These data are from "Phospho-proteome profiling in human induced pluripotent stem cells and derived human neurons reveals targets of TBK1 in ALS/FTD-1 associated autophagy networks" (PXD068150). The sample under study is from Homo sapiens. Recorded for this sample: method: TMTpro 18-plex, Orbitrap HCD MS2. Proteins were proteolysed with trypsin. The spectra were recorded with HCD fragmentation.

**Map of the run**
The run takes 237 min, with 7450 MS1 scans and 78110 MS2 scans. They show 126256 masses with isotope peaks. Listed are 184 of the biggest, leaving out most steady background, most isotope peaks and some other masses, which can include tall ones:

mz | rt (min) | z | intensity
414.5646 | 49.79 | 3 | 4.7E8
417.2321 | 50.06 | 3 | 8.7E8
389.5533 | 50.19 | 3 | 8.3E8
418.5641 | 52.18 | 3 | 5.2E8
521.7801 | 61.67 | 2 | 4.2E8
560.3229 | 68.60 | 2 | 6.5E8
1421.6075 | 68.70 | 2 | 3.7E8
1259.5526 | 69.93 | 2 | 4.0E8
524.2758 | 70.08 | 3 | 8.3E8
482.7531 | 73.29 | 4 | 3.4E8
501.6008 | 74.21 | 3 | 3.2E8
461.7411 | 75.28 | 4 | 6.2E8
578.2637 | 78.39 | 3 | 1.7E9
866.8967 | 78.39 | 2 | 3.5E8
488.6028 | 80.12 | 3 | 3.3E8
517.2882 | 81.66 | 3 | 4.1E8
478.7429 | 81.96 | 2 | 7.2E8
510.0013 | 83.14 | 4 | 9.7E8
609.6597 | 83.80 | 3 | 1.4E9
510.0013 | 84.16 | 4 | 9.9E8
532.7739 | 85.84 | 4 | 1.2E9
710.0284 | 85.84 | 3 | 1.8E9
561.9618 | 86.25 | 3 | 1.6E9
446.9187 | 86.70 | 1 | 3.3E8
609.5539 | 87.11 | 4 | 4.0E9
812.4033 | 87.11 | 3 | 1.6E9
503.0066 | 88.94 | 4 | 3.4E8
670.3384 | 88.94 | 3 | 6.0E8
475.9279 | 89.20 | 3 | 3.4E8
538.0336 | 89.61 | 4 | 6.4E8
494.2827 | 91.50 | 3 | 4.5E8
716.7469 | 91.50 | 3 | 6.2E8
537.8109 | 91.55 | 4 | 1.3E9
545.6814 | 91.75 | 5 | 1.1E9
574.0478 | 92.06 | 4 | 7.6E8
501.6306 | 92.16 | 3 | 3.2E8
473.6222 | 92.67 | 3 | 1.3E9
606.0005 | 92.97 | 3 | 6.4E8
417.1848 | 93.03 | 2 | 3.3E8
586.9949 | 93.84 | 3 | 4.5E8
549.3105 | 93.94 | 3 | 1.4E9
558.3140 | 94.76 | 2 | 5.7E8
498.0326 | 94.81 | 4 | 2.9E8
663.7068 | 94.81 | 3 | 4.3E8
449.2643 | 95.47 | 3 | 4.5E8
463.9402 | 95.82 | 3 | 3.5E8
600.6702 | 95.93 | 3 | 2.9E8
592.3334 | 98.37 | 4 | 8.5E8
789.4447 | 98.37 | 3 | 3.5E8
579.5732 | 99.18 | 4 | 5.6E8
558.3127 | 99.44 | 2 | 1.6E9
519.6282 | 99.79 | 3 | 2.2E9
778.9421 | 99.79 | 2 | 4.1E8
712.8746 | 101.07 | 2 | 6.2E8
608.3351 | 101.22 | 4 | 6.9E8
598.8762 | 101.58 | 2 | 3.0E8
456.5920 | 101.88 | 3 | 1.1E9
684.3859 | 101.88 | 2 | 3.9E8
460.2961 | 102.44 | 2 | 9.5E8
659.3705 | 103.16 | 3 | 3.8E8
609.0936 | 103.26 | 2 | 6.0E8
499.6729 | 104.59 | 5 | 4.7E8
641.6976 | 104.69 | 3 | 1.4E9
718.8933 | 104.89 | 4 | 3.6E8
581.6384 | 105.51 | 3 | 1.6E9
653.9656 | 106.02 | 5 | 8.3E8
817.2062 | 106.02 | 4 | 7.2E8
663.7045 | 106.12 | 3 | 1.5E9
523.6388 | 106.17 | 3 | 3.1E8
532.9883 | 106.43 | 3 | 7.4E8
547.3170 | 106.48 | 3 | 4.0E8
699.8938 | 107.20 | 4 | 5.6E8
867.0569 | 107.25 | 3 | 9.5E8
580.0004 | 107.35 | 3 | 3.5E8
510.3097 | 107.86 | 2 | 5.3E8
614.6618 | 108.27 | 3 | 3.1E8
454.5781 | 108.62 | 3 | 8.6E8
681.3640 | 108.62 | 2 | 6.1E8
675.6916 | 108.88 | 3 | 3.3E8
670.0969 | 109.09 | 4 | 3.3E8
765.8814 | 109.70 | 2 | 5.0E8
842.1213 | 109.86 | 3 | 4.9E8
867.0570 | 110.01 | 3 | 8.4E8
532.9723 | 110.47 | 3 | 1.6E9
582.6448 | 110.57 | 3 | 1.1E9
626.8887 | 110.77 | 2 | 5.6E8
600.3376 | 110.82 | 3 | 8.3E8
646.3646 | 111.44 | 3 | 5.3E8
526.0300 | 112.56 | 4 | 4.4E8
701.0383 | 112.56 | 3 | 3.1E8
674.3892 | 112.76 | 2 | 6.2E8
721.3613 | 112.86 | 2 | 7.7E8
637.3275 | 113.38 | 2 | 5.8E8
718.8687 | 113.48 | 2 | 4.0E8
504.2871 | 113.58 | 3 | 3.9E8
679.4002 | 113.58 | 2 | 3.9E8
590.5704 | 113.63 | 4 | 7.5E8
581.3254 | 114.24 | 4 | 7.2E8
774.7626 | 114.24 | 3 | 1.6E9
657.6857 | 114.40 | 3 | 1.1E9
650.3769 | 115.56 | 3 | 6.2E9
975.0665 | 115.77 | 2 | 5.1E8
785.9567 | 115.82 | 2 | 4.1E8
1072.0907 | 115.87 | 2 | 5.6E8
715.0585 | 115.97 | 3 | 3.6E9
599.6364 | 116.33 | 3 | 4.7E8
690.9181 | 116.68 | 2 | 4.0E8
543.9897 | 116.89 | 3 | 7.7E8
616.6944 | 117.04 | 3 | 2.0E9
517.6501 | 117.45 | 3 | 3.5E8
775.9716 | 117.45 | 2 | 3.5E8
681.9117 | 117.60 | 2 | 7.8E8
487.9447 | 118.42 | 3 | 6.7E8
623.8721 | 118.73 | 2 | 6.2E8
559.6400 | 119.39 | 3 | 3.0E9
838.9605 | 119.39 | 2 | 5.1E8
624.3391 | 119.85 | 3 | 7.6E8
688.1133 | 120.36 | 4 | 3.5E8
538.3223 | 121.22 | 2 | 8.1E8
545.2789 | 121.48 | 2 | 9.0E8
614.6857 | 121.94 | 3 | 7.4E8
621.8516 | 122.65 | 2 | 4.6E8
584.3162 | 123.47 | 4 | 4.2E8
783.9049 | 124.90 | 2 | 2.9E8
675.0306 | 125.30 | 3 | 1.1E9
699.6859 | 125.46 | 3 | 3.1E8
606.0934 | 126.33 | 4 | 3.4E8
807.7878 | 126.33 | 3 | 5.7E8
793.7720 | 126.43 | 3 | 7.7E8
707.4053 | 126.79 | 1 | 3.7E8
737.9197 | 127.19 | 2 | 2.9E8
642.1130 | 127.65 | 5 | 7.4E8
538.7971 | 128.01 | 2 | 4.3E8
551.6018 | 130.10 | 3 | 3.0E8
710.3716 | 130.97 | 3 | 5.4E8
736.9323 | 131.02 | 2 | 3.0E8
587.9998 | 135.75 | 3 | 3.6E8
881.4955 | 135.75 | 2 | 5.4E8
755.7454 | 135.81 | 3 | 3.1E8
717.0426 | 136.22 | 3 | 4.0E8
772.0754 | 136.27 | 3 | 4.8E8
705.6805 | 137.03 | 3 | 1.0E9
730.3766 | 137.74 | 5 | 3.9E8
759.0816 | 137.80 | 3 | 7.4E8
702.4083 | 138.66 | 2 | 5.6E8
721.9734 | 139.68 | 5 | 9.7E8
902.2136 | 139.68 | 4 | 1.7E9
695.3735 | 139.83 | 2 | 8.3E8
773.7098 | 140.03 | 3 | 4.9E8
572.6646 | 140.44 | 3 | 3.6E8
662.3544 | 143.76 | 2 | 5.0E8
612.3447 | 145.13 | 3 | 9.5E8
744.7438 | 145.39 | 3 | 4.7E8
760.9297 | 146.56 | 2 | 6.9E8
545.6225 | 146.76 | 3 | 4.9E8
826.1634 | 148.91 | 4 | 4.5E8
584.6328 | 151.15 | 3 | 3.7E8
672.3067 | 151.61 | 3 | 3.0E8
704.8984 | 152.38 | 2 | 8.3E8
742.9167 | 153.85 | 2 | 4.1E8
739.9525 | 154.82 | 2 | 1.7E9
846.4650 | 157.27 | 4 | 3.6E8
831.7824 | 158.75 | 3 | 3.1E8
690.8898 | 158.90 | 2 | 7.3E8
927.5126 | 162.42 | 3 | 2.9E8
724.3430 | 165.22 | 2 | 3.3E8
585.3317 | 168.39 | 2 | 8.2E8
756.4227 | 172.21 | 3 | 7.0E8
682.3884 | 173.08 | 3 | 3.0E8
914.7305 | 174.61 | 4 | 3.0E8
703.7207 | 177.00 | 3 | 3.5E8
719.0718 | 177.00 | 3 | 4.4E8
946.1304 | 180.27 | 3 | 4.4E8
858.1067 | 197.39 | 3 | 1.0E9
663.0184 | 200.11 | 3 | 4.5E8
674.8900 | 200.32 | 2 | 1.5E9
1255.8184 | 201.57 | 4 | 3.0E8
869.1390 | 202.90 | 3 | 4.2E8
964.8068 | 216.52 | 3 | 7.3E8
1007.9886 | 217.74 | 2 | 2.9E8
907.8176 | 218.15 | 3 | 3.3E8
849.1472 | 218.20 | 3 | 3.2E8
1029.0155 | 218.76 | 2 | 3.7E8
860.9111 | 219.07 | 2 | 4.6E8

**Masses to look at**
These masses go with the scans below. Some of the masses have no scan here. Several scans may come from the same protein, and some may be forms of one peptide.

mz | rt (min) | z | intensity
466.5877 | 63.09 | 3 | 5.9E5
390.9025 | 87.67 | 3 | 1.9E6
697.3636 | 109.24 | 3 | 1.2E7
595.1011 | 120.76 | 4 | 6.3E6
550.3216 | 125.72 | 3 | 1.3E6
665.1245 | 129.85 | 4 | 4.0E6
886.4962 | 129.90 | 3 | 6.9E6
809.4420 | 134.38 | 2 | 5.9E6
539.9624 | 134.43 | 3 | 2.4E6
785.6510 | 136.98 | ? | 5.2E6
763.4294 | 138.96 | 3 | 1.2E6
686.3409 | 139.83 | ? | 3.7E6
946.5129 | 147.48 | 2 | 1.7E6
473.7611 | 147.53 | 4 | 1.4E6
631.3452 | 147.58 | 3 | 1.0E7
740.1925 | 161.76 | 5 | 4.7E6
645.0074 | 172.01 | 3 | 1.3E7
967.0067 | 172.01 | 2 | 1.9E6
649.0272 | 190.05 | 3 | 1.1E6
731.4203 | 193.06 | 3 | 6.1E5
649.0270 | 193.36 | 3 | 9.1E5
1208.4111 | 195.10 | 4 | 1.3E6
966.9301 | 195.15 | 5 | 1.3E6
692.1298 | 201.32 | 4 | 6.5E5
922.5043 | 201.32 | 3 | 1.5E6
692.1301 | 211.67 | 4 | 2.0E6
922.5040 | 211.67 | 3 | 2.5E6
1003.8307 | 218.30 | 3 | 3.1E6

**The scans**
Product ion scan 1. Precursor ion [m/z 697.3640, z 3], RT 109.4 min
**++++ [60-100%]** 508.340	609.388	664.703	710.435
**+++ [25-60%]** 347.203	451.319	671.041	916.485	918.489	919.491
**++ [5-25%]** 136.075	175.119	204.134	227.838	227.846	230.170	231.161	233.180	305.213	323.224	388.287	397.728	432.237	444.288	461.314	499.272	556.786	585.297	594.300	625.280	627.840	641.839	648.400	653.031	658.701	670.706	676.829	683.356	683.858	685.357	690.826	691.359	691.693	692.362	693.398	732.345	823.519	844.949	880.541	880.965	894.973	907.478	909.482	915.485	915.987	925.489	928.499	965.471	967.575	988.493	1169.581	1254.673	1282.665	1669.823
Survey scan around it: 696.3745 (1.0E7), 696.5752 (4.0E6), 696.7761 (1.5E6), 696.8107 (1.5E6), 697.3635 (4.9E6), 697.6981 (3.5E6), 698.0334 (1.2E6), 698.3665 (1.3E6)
Putative IDs: {"(+304.21)-RYS(+79.97)TSGSSGLTTGK(+304.21)": "98%"}
Protein: MICOS complex subunit MIC60 (IMMT, Q16891)
Matched peaks: 451.319 y1+ | 508.340 y2+ | 609.388 y3+ | 710.435 y4+ | 823.519 y5+ | 880.541 y6+ | 967.575 y7+ | 461.314 b1+ | 231.161 b1++ | 690.826 b10++ | 693.398 b3-H3PO4+ | 347.203 b3-H3PO4++ | 397.728 b4-H3PO4++ | 556.786 b8-H3PO4++ | 1169.581 b9-H3PO4+ | 585.297 b9-H3PO4++ | 625.280 b9-H2O++ | 1282.665 b10-H3PO4+ | 641.839 b10-H3PO4++ | 692.362 b11-H3PO4++ | 732.345 b11-H2O++ | 664.703 precursor-H3PO4+++ | 691.359 precursor-H2O+++ | 691.693 precursor-NH3+++ | 136.075 imm Y | 305.213 cleaved tag

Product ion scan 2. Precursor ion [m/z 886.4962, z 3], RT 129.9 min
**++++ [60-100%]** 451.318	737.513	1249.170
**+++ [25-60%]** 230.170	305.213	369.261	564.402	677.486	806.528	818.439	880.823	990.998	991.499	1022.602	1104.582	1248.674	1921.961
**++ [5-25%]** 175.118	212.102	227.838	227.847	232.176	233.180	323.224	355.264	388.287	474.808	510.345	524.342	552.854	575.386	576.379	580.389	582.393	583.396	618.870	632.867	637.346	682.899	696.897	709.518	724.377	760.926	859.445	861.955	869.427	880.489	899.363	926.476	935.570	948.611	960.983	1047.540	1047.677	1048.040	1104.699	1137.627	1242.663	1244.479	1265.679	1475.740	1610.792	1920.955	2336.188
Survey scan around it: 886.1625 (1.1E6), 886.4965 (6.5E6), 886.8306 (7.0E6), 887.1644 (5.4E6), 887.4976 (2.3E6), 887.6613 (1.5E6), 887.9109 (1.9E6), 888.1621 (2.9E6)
Putative IDs: {"(+304.21)-K(+304.21)PNVGC(+57.02)QQDSEELLK(+304.21)": "99%"}
Protein: Ubiquitin-like modifier-activating enzyme 6 (UBA6, A0AVT1)
Matched peaks: 451.318 y1+ | 564.402 y2+ | 677.486 y3+ | 806.528 y4+ | 935.570 y5+ | 1022.602 y6+ | 1137.627 y7+ | 1265.679 y8+ | 1610.792 y11+ | 1920.955 y14+ | 960.983 y14++ | 737.513 b1+ | 369.261 b1++ | 948.611 b3+ | 474.808 b3++ | 1047.677 b4+ | 524.342 b4++ | 1104.699 b5+ | 552.854 b5++ | 632.867 b6++ | 696.897 b7++ | 760.926 b8++ | 818.439 b9++ | 861.955 b10++ | 926.476 b11++ | 990.998 b12++ | 1047.540 b13++ | 709.518 a1+ | 880.489 precursor-H2O+++ | 880.823 precursor-NH3+++ | 212.102 int(PN) | 305.213 cleaved tag | 991.499 b12++ isotope | 1048.040 b13++ isotope | 1921.961 y14+ isotope

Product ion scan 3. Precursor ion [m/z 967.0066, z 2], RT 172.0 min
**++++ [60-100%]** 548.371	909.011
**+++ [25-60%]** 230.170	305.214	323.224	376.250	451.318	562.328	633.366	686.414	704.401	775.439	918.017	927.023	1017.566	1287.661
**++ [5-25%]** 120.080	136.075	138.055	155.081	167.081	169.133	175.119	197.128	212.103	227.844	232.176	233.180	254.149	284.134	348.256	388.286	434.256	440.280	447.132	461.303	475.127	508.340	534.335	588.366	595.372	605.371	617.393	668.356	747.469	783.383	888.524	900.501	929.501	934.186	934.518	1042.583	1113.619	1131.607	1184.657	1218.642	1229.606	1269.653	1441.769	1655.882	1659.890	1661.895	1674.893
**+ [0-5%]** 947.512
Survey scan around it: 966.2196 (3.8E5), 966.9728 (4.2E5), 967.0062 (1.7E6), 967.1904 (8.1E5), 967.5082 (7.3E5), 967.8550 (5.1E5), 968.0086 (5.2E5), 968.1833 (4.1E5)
Putative IDs: {"(+304.21)-AWAAALENSS(+79.97)PK(+304.21)": "99%"}
Protein: Peroxisome proliferator-activated receptor gamma coactivator-related protein 1 (PPRC1, Q5VV67)
Matched peaks: 451.318 y1+ | 548.371 y2+ | 1229.606 y8+ | 376.250 b1+ | 562.328 b2+ | 633.366 b3+ | 704.401 b4+ | 775.439 b5+ | 888.524 b6+ | 1017.566 b7+ | 1131.607 b8+ | 1218.642 b9+ | 617.393 y3-H3PO4+ | 947.512 y6-H3PO4+ | 1287.661 b10-H3PO4+ | 348.256 a1+ | 534.335 a2+ | 605.371 a3+ | 918.017 precursor-H3PO4++ | 305.214 cleaved tag

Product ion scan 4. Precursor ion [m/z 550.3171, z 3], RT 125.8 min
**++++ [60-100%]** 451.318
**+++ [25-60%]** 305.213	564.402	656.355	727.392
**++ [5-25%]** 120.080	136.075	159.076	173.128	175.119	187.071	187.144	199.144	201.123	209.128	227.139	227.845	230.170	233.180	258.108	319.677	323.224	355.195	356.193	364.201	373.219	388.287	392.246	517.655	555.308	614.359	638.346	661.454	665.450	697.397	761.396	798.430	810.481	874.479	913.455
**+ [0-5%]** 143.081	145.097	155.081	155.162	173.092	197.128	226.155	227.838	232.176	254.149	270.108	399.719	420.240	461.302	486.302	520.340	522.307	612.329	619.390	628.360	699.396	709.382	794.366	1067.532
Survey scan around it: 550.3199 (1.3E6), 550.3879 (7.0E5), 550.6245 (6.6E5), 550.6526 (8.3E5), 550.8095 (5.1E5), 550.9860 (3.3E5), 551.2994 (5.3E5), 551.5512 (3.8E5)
Putative IDs: {"(+304.21)-SYTAADATLK(+304.21)": "99%"}
Protein: Ubiquitin-like modifier-activating enzyme 6 (UBA6, A0AVT1)
Matched peaks: 451.318 y1+ | 564.402 y2+ | 665.450 y3+ | 392.246 b1+ | 555.308 b2+ | 656.355 b3+ | 727.392 b4+ | 798.430 b5+ | 913.455 b6+ | 638.346 b3-H2O+ | 709.382 b4-H2O+ | 1067.532 b8-H2O+ | 628.360 a3+ | 699.396 a4+ | 143.081 int(AA) | 145.097 int(TA-CO) | 155.081 int(TA-H2O) | 159.076 int(AD-CO) | 173.092 int(TA) | 187.071 int(AD) | 258.108 int(AAD) | 136.075 imm Y | 305.213 cleaved tag

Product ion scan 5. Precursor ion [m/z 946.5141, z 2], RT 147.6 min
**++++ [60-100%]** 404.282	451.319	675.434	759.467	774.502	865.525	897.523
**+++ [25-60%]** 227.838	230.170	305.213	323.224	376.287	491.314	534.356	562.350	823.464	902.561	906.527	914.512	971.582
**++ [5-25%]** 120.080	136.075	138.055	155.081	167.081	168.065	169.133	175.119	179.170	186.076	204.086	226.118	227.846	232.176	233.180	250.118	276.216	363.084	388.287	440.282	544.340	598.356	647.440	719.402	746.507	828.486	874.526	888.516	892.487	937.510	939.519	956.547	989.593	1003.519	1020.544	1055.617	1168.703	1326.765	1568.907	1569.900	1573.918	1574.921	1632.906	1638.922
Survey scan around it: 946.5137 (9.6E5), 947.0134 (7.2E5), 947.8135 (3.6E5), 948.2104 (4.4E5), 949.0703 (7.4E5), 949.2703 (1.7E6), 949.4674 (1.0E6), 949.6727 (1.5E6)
Putative IDs: {"(+304.21)-VSALVQS(+79.97)PQM(+15.99)K(+304.21)": "99%"}
Protein: Peroxisome proliferator-activated receptor gamma coactivator-related protein 1 (PPRC1, Q5VV67)
Matched peaks: 451.319 y1+ | 598.356 y2+ | 823.464 y4+ | 404.282 b1+ | 491.314 b2+ | 562.350 b3+ | 675.434 b4+ | 774.502 b5+ | 902.561 b6+ | 759.467 y4-CH4SO+ | 892.487 y5-H3PO4+ | 1020.544 y6-H3PO4+ | 544.340 b3-H2O+ | 971.582 b7-H3PO4+ | 376.287 a1+ | 534.356 a3+ | 647.440 a4+ | 746.507 a5+ | 897.523 precursor-H3PO4++ | 914.512 precursor-CH4SO++ | 937.510 precursor-H2O++ | 226.118 int(PQ) | 305.213 cleaved tag

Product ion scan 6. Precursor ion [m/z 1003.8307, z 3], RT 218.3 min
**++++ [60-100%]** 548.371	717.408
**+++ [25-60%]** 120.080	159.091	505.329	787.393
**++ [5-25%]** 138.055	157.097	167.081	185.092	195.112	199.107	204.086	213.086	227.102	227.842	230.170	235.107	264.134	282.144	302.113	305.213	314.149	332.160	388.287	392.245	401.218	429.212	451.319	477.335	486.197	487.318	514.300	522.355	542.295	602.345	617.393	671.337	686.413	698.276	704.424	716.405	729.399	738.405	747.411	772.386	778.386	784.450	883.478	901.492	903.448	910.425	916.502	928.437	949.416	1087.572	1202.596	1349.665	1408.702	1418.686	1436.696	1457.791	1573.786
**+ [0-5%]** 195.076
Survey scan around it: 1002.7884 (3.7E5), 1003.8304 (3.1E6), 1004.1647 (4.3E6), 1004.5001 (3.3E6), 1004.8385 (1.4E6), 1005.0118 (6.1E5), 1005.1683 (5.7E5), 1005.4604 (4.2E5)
Putative IDs: {"(+304.21)-SLPDPSWDFSPPSFLETSS(+79.97)PK(+304.21)": "90%", "(+304.21)-SLPDPSWDFSPPSFLETS(+79.97)SPK(+304.21)": "5%"}
Protein: Peroxisome proliferator-activated receptor gamma coactivator-related protein 1 (PPRC1, Q5VV67)
Matched peaks for the first candidate: 451.319 y1+ | 548.371 y2+ | 903.448 y5+ | 1573.786 y11+ | 787.393 y11++ | 392.245 b1+ | 505.329 b2+ | 717.408 b4+ | 901.492 b6+ | 1087.572 b7+ | 1202.596 b8+ | 1349.665 b9+ | 1436.696 b10+ | 617.393 y3-H3PO4+ | 704.424 y4-H3PO4+ | 738.405 y11-H3PO4++ | 778.386 y11-H2O++ | 487.318 b2-H2O+ | 883.478 b6-H2O+ | 1418.686 b10-H2O+ | 477.335 a2+ | 1408.702 a10+ | 157.097 int(PS-CO) | 167.081 int(PS-H2O) | 185.092 int(PS) | 195.112 int(PP) | 213.086 int(PD) | 235.107 int(FS) | 264.134 int(SPP-H2O) | 282.144 int(SPP) | 302.113 int(WD) | 314.149 int(FSP-H2O) | 332.160 int(FSP) | 429.212 int(FSPP) | 486.197 int(DPSW) | 542.295 int(PPSFL) | 671.337 int(PPSFLE) | 698.276 int(PDPSWD) | 120.080 imm F | 159.091 imm W | 305.213 cleaved tag

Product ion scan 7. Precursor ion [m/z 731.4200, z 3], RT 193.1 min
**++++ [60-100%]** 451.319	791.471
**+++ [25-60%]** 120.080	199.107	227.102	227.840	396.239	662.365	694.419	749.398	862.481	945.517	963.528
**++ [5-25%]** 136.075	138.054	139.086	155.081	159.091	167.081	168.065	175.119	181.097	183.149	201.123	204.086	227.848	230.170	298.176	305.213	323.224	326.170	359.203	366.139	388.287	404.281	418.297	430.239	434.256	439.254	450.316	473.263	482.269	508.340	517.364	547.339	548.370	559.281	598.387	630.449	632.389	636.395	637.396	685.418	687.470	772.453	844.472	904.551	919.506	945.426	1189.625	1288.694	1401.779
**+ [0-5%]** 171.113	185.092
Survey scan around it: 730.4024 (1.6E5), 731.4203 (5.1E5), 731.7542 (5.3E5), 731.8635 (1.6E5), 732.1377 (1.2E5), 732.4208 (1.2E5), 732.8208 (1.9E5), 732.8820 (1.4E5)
Putative IDs: {"(+304.21)-ELDSITPEVLPGWK(+304.21)": "99%"}
Protein: MICOS complex subunit MIC60 (IMMT, Q16891)
Matched peaks: 451.319 y1+ | 637.396 y2+ | 694.419 y3+ | 791.471 y4+ | 396.239 y4++ | 904.551 y5+ | 434.256 b1+ | 547.339 b2+ | 662.365 b3+ | 749.398 b4+ | 862.481 b5+ | 963.528 b6+ | 1189.625 b8+ | 1288.694 b9+ | 1401.779 b10+ | 844.472 b5-H2O+ | 945.517 b6-H2O+ | 155.081 int(PG) | 171.113 int(TP-CO) | 181.097 int(TP-H2O) | 199.107 int(TP) | 201.123 int(SI) | 227.102 int(PE) | 326.170 int(PEV) | 439.254 int(PEVL) | 159.091 imm W | 305.213 cleaved tag

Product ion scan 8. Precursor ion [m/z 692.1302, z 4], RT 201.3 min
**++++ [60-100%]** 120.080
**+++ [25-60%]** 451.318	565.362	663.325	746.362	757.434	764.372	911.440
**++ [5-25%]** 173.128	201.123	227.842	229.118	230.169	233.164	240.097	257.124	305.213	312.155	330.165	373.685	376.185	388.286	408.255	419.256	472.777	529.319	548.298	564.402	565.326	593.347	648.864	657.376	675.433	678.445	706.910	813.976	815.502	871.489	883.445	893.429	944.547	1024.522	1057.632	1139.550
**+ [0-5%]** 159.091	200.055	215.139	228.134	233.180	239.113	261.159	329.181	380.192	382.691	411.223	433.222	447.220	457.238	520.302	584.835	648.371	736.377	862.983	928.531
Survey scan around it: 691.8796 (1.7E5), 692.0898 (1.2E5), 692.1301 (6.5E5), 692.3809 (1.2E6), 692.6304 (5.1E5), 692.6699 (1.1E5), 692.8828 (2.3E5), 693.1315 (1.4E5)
Putative IDs: {"(+304.21)-NEN(+0.98)TFLDLTVQQIEHLNK(+304.21)": "99%"}
Protein: UTP--glucose-1-phosphate uridylyltransferase (UGP2, Q16851)
Matched peaks: 451.318 y1+ | 565.362 y2+ | 678.445 y3+ | 815.502 y4+ | 408.255 y4++ | 944.547 y5+ | 472.777 y5++ | 1057.632 y6+ | 529.319 y6++ | 593.347 y7++ | 657.376 y8++ | 706.910 y9++ | 757.434 y10++ | 813.976 y11++ | 871.489 y12++ | 419.256 b1+ | 548.298 b2+ | 663.325 b3+ | 764.372 b4+ | 911.440 b5+ | 1024.522 b6+ | 1139.550 b7+ | 584.835 y7-NH3++ | 648.371 y8-H2O++ | 648.864 y8-NH3++ | 862.983 y12-NH3++ | 746.362 b4-H2O+ | 893.429 b5-H2O+ | 520.302 a2+ | 736.377 a4+ | 883.445 a5+ | 173.128 int(TV-CO) | 201.123 int(TV) | 215.139 int(LT) | 228.134 int(VQ) | 229.118 int(LD) | 233.164 int(FL-CO) | 257.124 int(QQ) | 261.159 int(FL) | 312.155 int(DLT-H2O) | 329.181 int(TVQ) | 330.165 int(DLT) | 376.185 int(FLD) | 380.192 int(IEH) | 457.238 int(TVQQ) | 120.080 imm F | 305.213 cleaved tag

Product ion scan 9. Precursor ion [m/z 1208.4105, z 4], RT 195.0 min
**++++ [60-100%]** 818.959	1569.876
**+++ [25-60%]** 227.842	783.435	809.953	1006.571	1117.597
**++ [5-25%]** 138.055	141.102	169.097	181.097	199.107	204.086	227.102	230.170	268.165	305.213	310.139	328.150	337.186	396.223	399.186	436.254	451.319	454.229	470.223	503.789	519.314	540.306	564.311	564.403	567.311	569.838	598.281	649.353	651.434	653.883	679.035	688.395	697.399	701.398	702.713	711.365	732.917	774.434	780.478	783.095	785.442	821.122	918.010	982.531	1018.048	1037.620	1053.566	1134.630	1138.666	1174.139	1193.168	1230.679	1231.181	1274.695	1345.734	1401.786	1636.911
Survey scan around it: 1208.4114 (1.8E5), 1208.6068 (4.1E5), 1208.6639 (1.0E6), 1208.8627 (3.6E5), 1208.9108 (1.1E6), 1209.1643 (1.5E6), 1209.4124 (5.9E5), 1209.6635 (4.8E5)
Putative IDs: {"(+304.21)-QK(+304.21)GDTPASATAPTEAAQIISAAGDTLSVPAPAVQPEESLK(+304.21)": "99%"}
Protein: MICOS complex subunit MIC60 (IMMT, Q16891)
Matched peaks: 451.319 y1+ | 564.403 y2+ | 651.434 y3+ | 780.478 y4+ | 1006.571 y6+ | 503.789 y6++ | 1134.630 y7+ | 1401.786 y10+ | 701.398 y10++ | 1569.876 y12+ | 785.442 y12++ | 1037.620 b4+ | 519.314 b4++ | 1138.666 b5+ | 569.838 b5++ | 653.883 b7++ | 697.399 b8++ | 732.917 b9++ | 783.435 b10++ | 1636.911 b11+ | 818.959 b11++ | 918.010 b13++ | 982.531 b14++ | 1018.048 b15++ | 1053.566 b16++ | 1117.597 b17++ | 1174.139 b18++ | 1230.679 b19++ | 688.395 b8-H2O++ | 774.434 b10-H2O++ | 809.953 b11-H2O++ | 141.102 int(PA-CO) | 169.097 int(PA) | 181.097 int(TP-H2O) | 199.107 int(TP) | 227.102 int(PE) | 268.165 int(VPA) | 310.139 int(PTE-H2O) | 328.150 int(PTE) | 337.186 int(PAPA) | 396.223 int(PAVQ) | 399.186 int(APTE) | 436.254 int(PAPAV) | 454.229 int(VQPE) | 470.223 int(PTEAA) | 564.311 int(PAPAVQ) | 598.281 int(PTEAAQ) | 305.213 cleaved tag | 1231.181 b19++ isotope

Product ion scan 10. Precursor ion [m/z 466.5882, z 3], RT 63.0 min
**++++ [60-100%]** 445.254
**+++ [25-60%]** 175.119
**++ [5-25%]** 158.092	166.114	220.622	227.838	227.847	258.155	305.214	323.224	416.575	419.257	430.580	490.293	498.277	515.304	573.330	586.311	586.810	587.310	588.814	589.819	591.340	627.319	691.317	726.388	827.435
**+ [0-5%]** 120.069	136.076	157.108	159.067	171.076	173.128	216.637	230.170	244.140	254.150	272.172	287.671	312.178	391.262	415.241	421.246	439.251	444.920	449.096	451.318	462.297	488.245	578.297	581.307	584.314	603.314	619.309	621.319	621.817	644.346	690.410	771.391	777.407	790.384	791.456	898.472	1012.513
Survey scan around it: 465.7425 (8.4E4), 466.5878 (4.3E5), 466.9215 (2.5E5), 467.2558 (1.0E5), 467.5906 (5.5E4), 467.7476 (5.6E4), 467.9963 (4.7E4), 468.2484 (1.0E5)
Putative IDs: {"(+304.21)-NATVEM(+15.99)TRR": "99%"}
Protein: Mothers against decapentaplegic homolog 2 (SMAD2, Q15796)
Matched peaks: 175.119 y1+ | 166.114 y2++ | 216.637 y3++ | 419.257 b1+ | 490.293 b2+ | 591.340 b3+ | 690.410 b4+ | 157.108 y1-H2O+ | 158.092 y1-NH3+ | 415.241 y3-NH3+ | 515.304 y4-CH4SO+ | 644.346 y5-CH4SO+ | 691.317 y5-NH3+ | 790.384 y6-NH3+ | 573.330 b3-H2O+ | 603.314 b8-H2O++ | 391.262 a1+ | 462.297 a2+ | 445.254 precursor-CH4SO+++ | 305.214 cleaved tag

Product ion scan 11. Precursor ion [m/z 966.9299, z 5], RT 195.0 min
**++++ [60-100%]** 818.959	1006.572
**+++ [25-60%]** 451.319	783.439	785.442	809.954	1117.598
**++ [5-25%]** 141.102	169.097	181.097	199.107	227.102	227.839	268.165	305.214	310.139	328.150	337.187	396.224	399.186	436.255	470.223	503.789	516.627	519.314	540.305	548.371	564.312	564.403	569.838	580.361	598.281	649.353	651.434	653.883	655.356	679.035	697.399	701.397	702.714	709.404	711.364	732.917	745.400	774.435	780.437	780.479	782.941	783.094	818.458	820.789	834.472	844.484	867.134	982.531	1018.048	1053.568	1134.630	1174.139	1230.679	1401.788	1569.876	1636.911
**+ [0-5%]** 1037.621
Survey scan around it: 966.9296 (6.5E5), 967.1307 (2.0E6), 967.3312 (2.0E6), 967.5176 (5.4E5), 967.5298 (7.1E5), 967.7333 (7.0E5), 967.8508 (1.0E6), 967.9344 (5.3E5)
The same neutral mass as scan 9, at another charge and at about the same time. Shared peaks include scan 9's y4+, y6+, y6++, y7+, y10+, y10++, y12+ and y12++.
Putative IDs: {"(+304.21)-QK(+304.21)GDTPASATAPTEAAQIISAAGDTLSVPAPAVQPEESLK(+304.21)": "99%"}
Protein: MICOS complex subunit MIC60 (IMMT, Q16891)
Matched peaks: 451.319 y1+ | 564.403 y2+ | 651.434 y3+ | 780.479 y4+ | 1006.572 y6+ | 503.789 y6++ | 1134.630 y7+ | 1401.788 y10+ | 701.397 y10++ | 1569.876 y12+ | 785.442 y12++ | 1037.621 b4+ | 519.314 b4++ | 569.838 b5++ | 653.883 b7++ | 697.399 b8++ | 732.917 b9++ | 783.439 b10++ | 1636.911 b11+ | 818.959 b11++ | 982.531 b14++ | 1018.048 b15++ | 1053.568 b16++ | 1117.598 b17++ | 1174.139 b18++ | 1230.679 b19++ | 774.435 b10-H2O++ | 809.954 b11-H2O++ | 141.102 int(PA-CO) | 169.097 int(PA) | 181.097 int(TP-H2O) | 199.107 int(TP) | 227.102 int(PE) | 268.165 int(VPA) | 310.139 int(PTE-H2O) | 328.150 int(PTE) | 337.187 int(PAPA) | 396.224 int(PAVQ) | 399.186 int(APTE) | 436.255 int(PAPAV) | 470.223 int(PTEAA) | 564.312 int(PAPAVQ) | 598.281 int(PTEAAQ) | 305.214 cleaved tag

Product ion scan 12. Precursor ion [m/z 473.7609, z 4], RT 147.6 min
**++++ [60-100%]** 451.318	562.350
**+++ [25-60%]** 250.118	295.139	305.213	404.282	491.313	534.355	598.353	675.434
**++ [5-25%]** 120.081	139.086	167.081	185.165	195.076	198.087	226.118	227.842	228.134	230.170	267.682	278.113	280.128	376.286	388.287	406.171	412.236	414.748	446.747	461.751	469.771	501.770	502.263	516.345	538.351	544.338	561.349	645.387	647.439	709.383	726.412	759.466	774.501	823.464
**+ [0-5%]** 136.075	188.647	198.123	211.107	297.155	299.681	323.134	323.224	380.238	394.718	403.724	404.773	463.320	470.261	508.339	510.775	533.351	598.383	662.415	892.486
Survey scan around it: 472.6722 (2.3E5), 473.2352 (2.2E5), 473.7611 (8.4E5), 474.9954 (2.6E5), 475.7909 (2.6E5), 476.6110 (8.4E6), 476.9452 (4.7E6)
Same neutral mass as scan 5, in a different charge state and at about the same time. Shared peaks include scan 5's b1+, b2+, b3+, b4+, b5+, y1+, y2+ and y4+.
Putative IDs: {"(+304.21)-VSALVQS(+79.97)PQM(+15.99)K(+304.21)": "99%"}
Protein: Peroxisome proliferator-activated receptor gamma coactivator-related protein 1 (PPRC1, Q5VV67)
Matched peaks: 451.318 y1+ | 598.353 y2+ | 299.681 y2++ | 726.412 y3+ | 823.464 y4+ | 412.236 y4++ | 404.282 b1+ | 491.313 b2+ | 562.350 b3+ | 675.434 b4+ | 774.501 b5+ | 267.682 y2-CH4SO++ | 662.415 y3-CH4SO+ | 709.383 y3-NH3+ | 759.466 y4-CH4SO+ | 380.238 y4-CH4SO++ | 403.724 y4-NH3++ | 892.486 y5-H3PO4+ | 446.747 y5-H3PO4++ | 510.775 y6-H3PO4++ | 544.338 b3-H2O+ | 376.286 a1+ | 463.320 a2+ | 534.355 a3+ | 647.439 a4+ | 198.123 int(PQ-CO) | 226.118 int(PQ) | 228.134 int(VQ) | 305.213 cleaved tag

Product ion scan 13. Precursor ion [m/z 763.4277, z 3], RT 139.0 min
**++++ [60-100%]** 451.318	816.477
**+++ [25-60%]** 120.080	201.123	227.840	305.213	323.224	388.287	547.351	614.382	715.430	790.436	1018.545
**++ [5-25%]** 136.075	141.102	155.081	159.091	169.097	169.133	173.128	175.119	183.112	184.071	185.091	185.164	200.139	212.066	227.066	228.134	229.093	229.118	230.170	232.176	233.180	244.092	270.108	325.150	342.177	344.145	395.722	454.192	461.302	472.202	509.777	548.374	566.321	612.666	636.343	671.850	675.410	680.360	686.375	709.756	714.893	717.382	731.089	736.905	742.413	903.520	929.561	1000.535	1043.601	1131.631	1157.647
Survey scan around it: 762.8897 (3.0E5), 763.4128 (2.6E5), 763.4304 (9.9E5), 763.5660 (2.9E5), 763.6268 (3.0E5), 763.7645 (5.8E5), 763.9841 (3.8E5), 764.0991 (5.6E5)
Putative IDs: {"NK(+304.21)QDLDINNITTYK(+304.21)": "99%"}
Protein: Calbindin (CALB1, P05937)
Matched peaks: 451.318 y1+ | 614.382 y2+ | 715.430 y3+ | 816.477 y4+ | 929.561 y5+ | 1043.601 y6+ | 1157.647 y7+ | 547.351 b2+ | 675.410 b3+ | 790.436 b4+ | 395.722 b4++ | 903.520 b5+ | 1018.545 b6+ | 509.777 b6++ | 1131.631 b7+ | 566.321 b7++ | 680.360 b9++ | 736.905 b10++ | 1000.535 b6-H2O+ | 671.850 b9-NH3++ | 200.139 int(IN-CO) | 201.123 int(DL-CO) | 228.134 int(IN) | 229.093 int(NN) | 229.118 int(DL) | 244.092 int(QD) | 342.177 int(INN) | 344.145 int(DLD) | 472.202 int(QDLD) | 136.075 imm Y | 305.213 cleaved tag

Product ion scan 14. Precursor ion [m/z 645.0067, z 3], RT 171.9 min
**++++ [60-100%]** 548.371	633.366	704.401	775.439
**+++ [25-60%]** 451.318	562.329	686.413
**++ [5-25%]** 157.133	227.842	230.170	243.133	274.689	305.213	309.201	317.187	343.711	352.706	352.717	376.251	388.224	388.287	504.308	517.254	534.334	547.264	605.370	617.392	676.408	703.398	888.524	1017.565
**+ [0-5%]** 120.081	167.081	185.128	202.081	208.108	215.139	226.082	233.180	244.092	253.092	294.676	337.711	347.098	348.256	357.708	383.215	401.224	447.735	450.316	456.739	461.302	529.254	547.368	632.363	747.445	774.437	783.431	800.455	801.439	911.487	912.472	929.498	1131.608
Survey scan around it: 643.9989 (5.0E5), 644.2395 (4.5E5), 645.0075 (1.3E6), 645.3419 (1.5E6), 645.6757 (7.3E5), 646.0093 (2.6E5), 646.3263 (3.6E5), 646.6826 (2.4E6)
The same neutral mass as scan 3, at another charge and at about the same time. Shared peaks include scan 3's b3+, b4+, b5+, b6+, b7+, b8+, y1+ and y2+.
Putative IDs: {"(+304.21)-AWAAALENSS(+79.97)PK(+304.21)": "98%"}
Protein: Peroxisome proliferator-activated receptor gamma coactivator-related protein 1 (PPRC1, Q5VV67)
Matched peaks: 451.318 y1+ | 548.371 y2+ | 274.689 y2++ | 376.251 b1+ | 562.329 b2+ | 633.366 b3+ | 704.401 b4+ | 775.439 b5+ | 888.524 b6+ | 1017.565 b7+ | 1131.608 b8+ | 617.392 y3-H3PO4+ | 309.201 y3-H3PO4++ | 352.717 y4-H3PO4++ | 348.256 a1+ | 534.334 a2+ | 605.370 a3+ | 676.408 a4+ | 747.445 a5+ | 157.133 int(AL-CO) | 185.128 int(AL) | 202.081 int(NS) | 215.139 int(LE-CO) | 226.082 int(EN-H2O) | 243.133 int(LE) | 244.092 int(EN) | 305.213 cleaved tag

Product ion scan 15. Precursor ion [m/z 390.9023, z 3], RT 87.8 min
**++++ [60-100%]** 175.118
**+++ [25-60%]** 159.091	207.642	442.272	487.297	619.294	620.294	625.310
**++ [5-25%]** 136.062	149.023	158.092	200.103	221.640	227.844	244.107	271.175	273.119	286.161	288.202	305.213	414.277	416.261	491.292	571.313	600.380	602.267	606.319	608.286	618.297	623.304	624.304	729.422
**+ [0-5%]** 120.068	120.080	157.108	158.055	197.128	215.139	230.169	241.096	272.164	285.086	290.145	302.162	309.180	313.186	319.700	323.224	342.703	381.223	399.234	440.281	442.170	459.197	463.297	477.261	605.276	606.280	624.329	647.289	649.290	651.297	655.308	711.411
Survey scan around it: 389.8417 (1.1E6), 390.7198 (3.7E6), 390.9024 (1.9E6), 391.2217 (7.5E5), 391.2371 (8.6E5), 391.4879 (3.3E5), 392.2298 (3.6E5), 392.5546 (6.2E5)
Putative IDs: {"(+304.21)-HELAQLR": "99%"}
Protein: Huntingtin-interacting protein 1-related protein (HIP1R, O75146)
Matched peaks: 175.118 y1+ | 288.202 y2+ | 416.261 y3+ | 487.297 y4+ | 600.380 y5+ | 729.422 y6+ | 442.272 b1+ | 221.640 b1++ | 571.313 b2+ | 286.161 b2++ | 342.703 b3++ | 157.108 y1-H2O+ | 158.092 y1-NH3+ | 271.175 y2-NH3+ | 399.234 y3-NH3+ | 711.411 y6-H2O+ | 414.277 a1+ | 200.103 int(AQ) | 313.186 int(LAQ) | 305.213 cleaved tag

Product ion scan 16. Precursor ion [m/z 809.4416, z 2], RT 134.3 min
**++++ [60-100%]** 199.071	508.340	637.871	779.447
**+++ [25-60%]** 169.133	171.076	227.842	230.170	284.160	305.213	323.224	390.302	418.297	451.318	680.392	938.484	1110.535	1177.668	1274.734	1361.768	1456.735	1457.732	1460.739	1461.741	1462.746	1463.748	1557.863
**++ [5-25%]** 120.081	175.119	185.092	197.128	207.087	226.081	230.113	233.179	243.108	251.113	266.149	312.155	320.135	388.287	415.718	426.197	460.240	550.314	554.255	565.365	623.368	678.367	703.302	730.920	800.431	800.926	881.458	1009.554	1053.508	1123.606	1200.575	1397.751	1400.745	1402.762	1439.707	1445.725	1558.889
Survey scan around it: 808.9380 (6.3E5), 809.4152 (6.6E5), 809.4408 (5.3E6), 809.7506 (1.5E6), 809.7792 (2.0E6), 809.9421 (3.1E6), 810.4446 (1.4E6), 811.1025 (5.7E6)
Putative IDs: {"(+304.21)-LFDSNNDGK(+304.21)": "99%"}
Protein: Calbindin (CALB1, P05937)
Matched peaks: 451.318 y1+ | 508.340 y2+ | 623.368 y3+ | 938.484 y6+ | 1053.508 y7+ | 1200.575 y8+ | 418.297 b1+ | 565.365 b2+ | 680.392 b3+ | 881.458 b5+ | 1110.535 b7+ | 390.302 a1+ | 800.431 precursor-H2O++ | 800.926 precursor-NH3++ | 120.081 imm F | 305.213 cleaved tag

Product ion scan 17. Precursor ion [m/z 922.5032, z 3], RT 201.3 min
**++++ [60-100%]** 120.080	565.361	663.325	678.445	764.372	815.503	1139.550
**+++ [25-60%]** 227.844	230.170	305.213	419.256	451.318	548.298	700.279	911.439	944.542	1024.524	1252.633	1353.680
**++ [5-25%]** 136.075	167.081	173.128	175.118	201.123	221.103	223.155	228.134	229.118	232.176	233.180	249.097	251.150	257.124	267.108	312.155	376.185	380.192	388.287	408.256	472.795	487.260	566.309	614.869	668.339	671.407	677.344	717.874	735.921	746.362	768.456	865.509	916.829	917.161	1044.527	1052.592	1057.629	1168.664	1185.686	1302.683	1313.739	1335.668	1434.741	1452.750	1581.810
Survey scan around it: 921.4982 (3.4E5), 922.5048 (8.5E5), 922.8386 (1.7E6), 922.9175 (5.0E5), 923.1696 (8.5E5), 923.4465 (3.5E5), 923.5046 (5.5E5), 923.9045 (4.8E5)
Same neutral mass as scan 8, at another charge and at about the same time. The peaks in common include that scan's b7+, y1+, y2+, y3+, y4+, y4++, y5+ and y6+.
Putative IDs: {"(+304.21)-NEN(+0.98)TFLDLTVQQIEHLNK(+304.21)": "99%"}
Protein: UTP--glucose-1-phosphate uridylyltransferase (UGP2, Q16851)
Matched peaks: 451.318 y1+ | 565.361 y2+ | 678.445 y3+ | 815.503 y4+ | 408.256 y4++ | 944.542 y5+ | 1057.629 y6+ | 1185.686 y7+ | 1313.739 y8+ | 419.256 b1+ | 548.298 b2+ | 663.325 b3+ | 764.372 b4+ | 911.439 b5+ | 1024.524 b6+ | 1139.550 b7+ | 1252.633 b8+ | 1353.680 b9+ | 1452.750 b10+ | 1044.527 b15++ | 1168.664 y7-NH3+ | 746.362 b4-H2O+ | 1335.668 b9-H2O+ | 1434.741 b10-H2O+ | 916.829 precursor-NH3+++ | 173.128 int(TV-CO) | 201.123 int(TV) | 223.155 int(HL-CO) | 228.134 int(VQ) | 229.118 int(LD) | 249.097 int(EH-H2O) | 251.150 int(HL) | 257.124 int(QQ) | 267.108 int(EH) | 376.185 int(FLD) | 380.192 int(IEH) | 120.080 imm F | 305.213 cleaved tag | 917.161 precursor-NH3+++ isotope

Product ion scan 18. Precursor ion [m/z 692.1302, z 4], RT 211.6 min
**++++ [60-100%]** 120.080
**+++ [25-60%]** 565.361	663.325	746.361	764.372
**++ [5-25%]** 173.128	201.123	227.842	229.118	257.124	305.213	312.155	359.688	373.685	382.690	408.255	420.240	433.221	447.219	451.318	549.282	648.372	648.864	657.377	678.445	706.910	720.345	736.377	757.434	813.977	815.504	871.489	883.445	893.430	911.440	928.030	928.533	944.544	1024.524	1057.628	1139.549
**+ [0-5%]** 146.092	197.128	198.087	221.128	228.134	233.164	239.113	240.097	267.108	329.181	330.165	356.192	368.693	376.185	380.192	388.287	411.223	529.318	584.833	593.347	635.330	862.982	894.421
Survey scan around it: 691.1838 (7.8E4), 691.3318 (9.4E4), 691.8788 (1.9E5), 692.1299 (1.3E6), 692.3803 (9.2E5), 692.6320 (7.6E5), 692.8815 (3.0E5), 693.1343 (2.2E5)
Same precursor as scan 8, but 10 min later. A modification may sit on another residue here, which would move the fragments between the two sites. The peaks in common include scan 8's y6+, y6++, y7++, y8++, y9++, y10++, y11++ and y12++.
Putative IDs: {"(+304.21)-N(+0.98)ENTFLDLTVQQIEHLNK(+304.21)": "99%"}
Protein: UTP--glucose-1-phosphate uridylyltransferase (UGP2, Q16851)
Matched peaks: 451.318 y1+ | 565.361 y2+ | 678.445 y3+ | 815.504 y4+ | 408.255 y4++ | 944.544 y5+ | 1057.628 y6+ | 529.318 y6++ | 593.347 y7++ | 657.377 y8++ | 706.910 y9++ | 757.434 y10++ | 813.977 y11++ | 871.489 y12++ | 928.030 y13++ | 420.240 b1+ | 549.282 b2+ | 663.325 b3+ | 764.372 b4+ | 911.440 b5+ | 1024.524 b6+ | 1139.549 b7+ | 584.833 y7-NH3++ | 648.372 y8-H2O++ | 648.864 y8-NH3++ | 862.982 y12-NH3++ | 746.361 b4-H2O+ | 893.430 b5-H2O+ | 894.421 b5-NH3+ | 635.330 a3+ | 736.377 a4+ | 883.445 a5+ | 173.128 int(TV-CO) | 201.123 int(TV) | 228.134 int(VQ) | 229.118 int(LD) | 239.113 int(EH-CO) | 257.124 int(QQ) | 267.108 int(EH) | 312.155 int(DLT-H2O) | 329.181 int(TVQ) | 330.165 int(DLT) | 356.192 int(VQQ) | 376.185 int(FLD) | 380.192 int(IEH) | 120.080 imm F | 305.213 cleaved tag | 928.533 y13++ isotope

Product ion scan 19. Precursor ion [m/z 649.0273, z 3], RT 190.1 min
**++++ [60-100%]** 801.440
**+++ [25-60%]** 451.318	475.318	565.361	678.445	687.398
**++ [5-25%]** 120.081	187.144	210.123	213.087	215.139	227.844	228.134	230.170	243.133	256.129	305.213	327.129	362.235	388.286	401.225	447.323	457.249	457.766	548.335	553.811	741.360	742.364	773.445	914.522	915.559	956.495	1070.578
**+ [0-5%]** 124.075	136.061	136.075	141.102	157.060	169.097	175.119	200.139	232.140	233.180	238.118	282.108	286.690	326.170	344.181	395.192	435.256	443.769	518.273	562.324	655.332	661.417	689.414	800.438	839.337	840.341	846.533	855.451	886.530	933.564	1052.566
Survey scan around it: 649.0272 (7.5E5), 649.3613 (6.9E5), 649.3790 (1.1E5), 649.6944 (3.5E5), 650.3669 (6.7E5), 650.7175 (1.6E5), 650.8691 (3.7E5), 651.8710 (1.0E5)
Putative IDs: {"(+304.21)-GLPDNISS(+79.97)VLNK(+304.21)": "65%", "(+304.21)-GLPDNIS(+79.97)SVLNK(+304.21)": "35%"}
Protein: UTP--glucose-1-phosphate uridylyltransferase (UGP2, Q16851)
Matched peaks for the first candidate: 451.318 y1+ | 565.361 y2+ | 678.445 y3+ | 362.235 b1+ | 475.318 b2+ | 687.398 b4+ | 801.440 b5+ | 914.522 b6+ | 548.335 y2-NH3+ | 661.417 y3-NH3+ | 846.533 y5-H3PO4+ | 933.564 y6-H3PO4+ | 1070.578 b8-H3PO4+ | 447.323 a2+ | 773.445 a5+ | 886.530 a6+ | 200.139 int(NI-CO) | 213.087 int(PD) | 228.134 int(NI) | 326.170 int(LPD) | 327.129 int(PDN) | 305.213 cleaved tag

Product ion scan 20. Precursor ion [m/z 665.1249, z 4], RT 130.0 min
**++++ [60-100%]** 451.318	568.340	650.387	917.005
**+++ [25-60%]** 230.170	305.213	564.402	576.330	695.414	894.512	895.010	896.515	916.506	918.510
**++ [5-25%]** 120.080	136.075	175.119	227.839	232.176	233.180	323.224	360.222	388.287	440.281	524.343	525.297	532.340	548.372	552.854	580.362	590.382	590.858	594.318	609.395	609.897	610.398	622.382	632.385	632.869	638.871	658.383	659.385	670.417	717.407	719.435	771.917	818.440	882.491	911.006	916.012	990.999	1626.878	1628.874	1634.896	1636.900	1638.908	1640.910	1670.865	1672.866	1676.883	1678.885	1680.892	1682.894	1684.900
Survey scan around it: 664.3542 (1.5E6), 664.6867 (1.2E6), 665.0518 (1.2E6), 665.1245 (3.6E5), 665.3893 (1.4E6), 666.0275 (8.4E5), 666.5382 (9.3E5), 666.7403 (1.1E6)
The same neutral mass as scan 2, at another charge and at about the same time. Recurring here: scan 2's b4++, b5++, b6++, b9++, b12++, y1+ and y2+.
Putative IDs: {"(+304.21)-K(+304.21)PNVGC(+57.02)QQDSEELLK(+304.21)": "90%"}
Protein: Ubiquitin-like modifier-activating enzyme 6 (UBA6, A0AVT1)
Matched peaks: 451.318 y1+ | 564.402 y2+ | 524.343 b4++ | 552.854 b5++ | 632.869 b6++ | 818.440 b9++ | 990.999 b12++ | 305.213 cleaved tag

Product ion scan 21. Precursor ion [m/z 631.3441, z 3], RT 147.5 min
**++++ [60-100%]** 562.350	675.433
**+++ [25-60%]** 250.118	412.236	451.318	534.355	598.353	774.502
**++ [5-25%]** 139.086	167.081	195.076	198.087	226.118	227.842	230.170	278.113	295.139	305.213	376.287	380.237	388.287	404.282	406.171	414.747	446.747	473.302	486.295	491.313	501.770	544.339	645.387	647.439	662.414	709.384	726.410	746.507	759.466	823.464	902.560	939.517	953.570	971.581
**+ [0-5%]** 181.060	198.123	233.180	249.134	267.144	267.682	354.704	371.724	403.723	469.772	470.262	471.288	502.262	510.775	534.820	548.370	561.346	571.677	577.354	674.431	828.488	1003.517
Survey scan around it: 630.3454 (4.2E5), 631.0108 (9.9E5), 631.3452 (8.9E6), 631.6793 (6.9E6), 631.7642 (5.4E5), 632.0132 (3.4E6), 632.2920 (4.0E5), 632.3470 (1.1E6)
Same neutral mass as scan 5, in a different charge state and at about the same time. Shared peaks include scan 5's b2+, b3+, b4+, b5+, b6+, y1+, y2+ and y4+.
Putative IDs: {"(+304.21)-VSALVQS(+79.97)PQM(+15.99)K(+304.21)": "99%"}
Protein: Peroxisome proliferator-activated receptor gamma coactivator-related protein 1 (PPRC1, Q5VV67)
Matched peaks: 451.318 y1+ | 598.353 y2+ | 726.410 y3+ | 823.464 y4+ | 412.236 y4++ | 404.282 b1+ | 491.313 b2+ | 562.350 b3+ | 675.433 b4+ | 774.502 b5+ | 902.560 b6+ | 662.414 y3-CH4SO+ | 709.384 y3-NH3+ | 759.466 y4-CH4SO+ | 380.237 y4-CH4SO++ | 403.723 y4-NH3++ | 446.747 y5-H3PO4++ | 510.775 y6-H3PO4++ | 473.302 b2-H2O+ | 544.339 b3-H2O+ | 971.581 b7-H3PO4+ | 376.287 a1+ | 534.355 a3+ | 647.439 a4+ | 746.507 a5+ | 198.123 int(PQ-CO) | 226.118 int(PQ) | 305.213 cleaved tag

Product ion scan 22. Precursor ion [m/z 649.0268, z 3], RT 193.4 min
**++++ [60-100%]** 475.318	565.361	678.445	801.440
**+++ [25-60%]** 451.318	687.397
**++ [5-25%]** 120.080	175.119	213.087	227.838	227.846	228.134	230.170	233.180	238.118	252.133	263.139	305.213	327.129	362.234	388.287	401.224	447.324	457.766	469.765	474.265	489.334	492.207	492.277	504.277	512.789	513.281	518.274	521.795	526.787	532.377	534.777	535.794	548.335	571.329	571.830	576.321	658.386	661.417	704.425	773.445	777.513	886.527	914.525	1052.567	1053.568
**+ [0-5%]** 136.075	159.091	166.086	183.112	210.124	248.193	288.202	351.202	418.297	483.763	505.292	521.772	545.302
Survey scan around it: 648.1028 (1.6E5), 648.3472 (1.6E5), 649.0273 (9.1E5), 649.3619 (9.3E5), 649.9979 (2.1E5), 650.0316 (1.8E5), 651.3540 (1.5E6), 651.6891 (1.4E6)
Putative IDs: {"(+304.21)-GLPDNIS(+79.97)SVLNK(+304.21)": "85%", "(+304.21)-GLPDNISS(+79.97)VLNK(+304.21)": "10%"}
Protein: UTP--glucose-1-phosphate uridylyltransferase (UGP2, Q16851)
Matched peaks for the first candidate: 451.318 y1+ | 565.361 y2+ | 678.445 y3+ | 777.513 y4+ | 362.234 b1+ | 475.318 b2+ | 687.397 b4+ | 801.440 b5+ | 914.525 b6+ | 548.335 y2-NH3+ | 661.417 y3-NH3+ | 447.324 a2+ | 773.445 a5+ | 886.527 a6+ | 213.087 int(PD) | 228.134 int(NI) | 327.129 int(PDN) | 305.213 cleaved tag

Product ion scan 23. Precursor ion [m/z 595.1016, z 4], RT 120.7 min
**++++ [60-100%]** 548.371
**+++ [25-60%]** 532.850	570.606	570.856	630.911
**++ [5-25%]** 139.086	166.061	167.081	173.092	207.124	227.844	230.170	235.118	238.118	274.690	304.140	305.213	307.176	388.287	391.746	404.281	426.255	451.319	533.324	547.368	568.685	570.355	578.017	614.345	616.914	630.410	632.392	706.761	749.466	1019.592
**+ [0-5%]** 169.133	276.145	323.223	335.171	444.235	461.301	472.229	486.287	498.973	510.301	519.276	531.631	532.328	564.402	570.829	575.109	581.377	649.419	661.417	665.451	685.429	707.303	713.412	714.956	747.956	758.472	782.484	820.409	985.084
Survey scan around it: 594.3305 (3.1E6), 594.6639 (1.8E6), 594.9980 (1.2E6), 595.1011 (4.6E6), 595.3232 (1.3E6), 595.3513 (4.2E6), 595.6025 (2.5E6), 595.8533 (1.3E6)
Putative IDs: {"(+304.21)-VEVK(+304.21)PVPAS(+79.97)PHPK(+304.21)": "99%"}
Protein: Peroxisome proliferator-activated receptor gamma coactivator-related protein 1 (PPRC1, Q5VV67)
Matched peaks: 451.319 y1+ | 548.371 y2+ | 274.690 y2++ | 685.429 y3+ | 782.484 y4+ | 391.746 y4++ | 404.281 b1+ | 533.324 b2+ | 632.392 b3+ | 532.850 b4++ | 581.377 b5++ | 630.911 b6++ | 714.956 b8++ | 426.255 y5-H3PO4++ | 1019.592 y7-H3PO4+ | 510.301 y7-H3PO4++ | 749.466 b9-H3PO4++ | 570.606 precursor-H3PO4++++ | 207.124 int(PH-CO) | 235.118 int(PH) | 661.417 int(EVK(+304.21)) | 758.472 int(EVK(+304.21)P) | 305.213 cleaved tag | 570.856 precursor-H3PO4++++ isotope

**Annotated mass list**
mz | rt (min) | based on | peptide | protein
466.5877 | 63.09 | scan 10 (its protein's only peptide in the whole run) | (+304.21)-NATVEM(+15.99)TRR | SMAD2 (rests on one peptide)
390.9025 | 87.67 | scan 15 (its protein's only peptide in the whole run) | (+304.21)-HELAQLR | HIP1R (rests on one peptide)
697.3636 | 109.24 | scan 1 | (+304.21)-RYS(+79.97)TSGSSGLTTGK(+304.21) | IMMT
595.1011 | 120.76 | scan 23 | (+304.21)-VEVK(+304.21)PVPAS(+79.97)PHPK(+304.21) | PPRC1
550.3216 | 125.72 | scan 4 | (+304.21)-SYTAADATLK(+304.21) | UBA6
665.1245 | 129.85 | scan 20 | (+304.21)-K(+304.21)PNVGC(+57.02)QQDSEELLK(+304.21) | UBA6
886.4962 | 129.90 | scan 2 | (+304.21)-K(+304.21)PNVGC(+57.02)QQDSEELLK(+304.21) | UBA6
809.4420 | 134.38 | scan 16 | (+304.21)-LFDSNNDGK(+304.21) | CALB1
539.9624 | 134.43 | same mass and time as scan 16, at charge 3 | (+304.21)-LFDSNNDGK(+304.21) | CALB1
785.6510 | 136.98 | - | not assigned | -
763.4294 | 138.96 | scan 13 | NK(+304.21)QDLDINNITTYK(+304.21) | CALB1
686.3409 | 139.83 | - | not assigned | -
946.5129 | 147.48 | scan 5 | (+304.21)-VSALVQS(+79.97)PQM(+15.99)K(+304.21) | PPRC1
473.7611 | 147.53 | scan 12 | (+304.21)-VSALVQS(+79.97)PQM(+15.99)K(+304.21) | PPRC1
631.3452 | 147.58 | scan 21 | (+304.21)-VSALVQS(+79.97)PQM(+15.99)K(+304.21) | PPRC1
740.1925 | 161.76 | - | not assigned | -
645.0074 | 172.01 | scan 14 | (+304.21)-AWAAALENSS(+79.97)PK(+304.21) | PPRC1
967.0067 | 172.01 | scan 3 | (+304.21)-AWAAALENSS(+79.97)PK(+304.21) | PPRC1
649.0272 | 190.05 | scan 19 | (+304.21)-GLPDNISS(+79.97)VLNK(+304.21) (site uncertain) | UGP2
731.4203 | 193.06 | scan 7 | (+304.21)-ELDSITPEVLPGWK(+304.21) | IMMT
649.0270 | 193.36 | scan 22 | (+304.21)-GLPDNIS(+79.97)SVLNK(+304.21) (site uncertain) | UGP2
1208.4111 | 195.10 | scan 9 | (+304.21)-QK(+304.21)GDTPASATAPTEAAQIISAAGDTLSVPAPAVQPEESLK(+304.21) | IMMT
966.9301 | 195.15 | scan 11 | (+304.21)-QK(+304.21)GDTPASATAPTEAAQIISAAGDTLSVPAPAVQPEESLK(+304.21) | IMMT
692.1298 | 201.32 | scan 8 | (+304.21)-NEN(+0.98)TFLDLTVQQIEHLNK(+304.21) | UGP2
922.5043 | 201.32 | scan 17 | (+304.21)-NEN(+0.98)TFLDLTVQQIEHLNK(+304.21) | UGP2
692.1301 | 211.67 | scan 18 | (+304.21)-N(+0.98)ENTFLDLTVQQIEHLNK(+304.21) | UGP2
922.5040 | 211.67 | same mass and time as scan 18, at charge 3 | (+304.21)-N(+0.98)ENTFLDLTVQQIEHLNK(+304.21) | UGP2
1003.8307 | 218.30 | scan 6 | (+304.21)-SLPDPSWDFSPPSFLETSS(+79.97)PK(+304.21) (site uncertain) | PPRC1

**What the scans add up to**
- Scans 1, 7, 9 and 11: 3 peptides of MICOS complex subunit MIC60 (IMMT, Q16891). These scans cover residues 32-45, 131-170 and 372-385 of its 758 residues.
- Scans 2, 4 and 20: 2 peptides of Ubiquitin-like modifier-activating enzyme 6 (UBA6, A0AVT1). These scans cover residues 342-356 and 522-531 of its 1052 residues.
- Scans 3, 5, 6, 12, 14, 21 and 23: 4 peptides of Peroxisome proliferator-activated receptor gamma coactivator-related protein 1 (PPRC1, Q5VV67). These scans cover residues 201-221, 527-538, 1055-1067 and 1070-1080 of its 1664 residues.
- Scans 8, 17, 18, 19 and 22: 2 peptides of UTP--glucose-1-phosphate uridylyltransferase (UGP2, Q16851). These scans cover residues 96-107 and 134-151 of its 508 residues.
- Scans 13 and 16: 2 peptides of Calbindin (CALB1, P05937). These scans cover residues 153-161 and 222-235 of its 261 residues.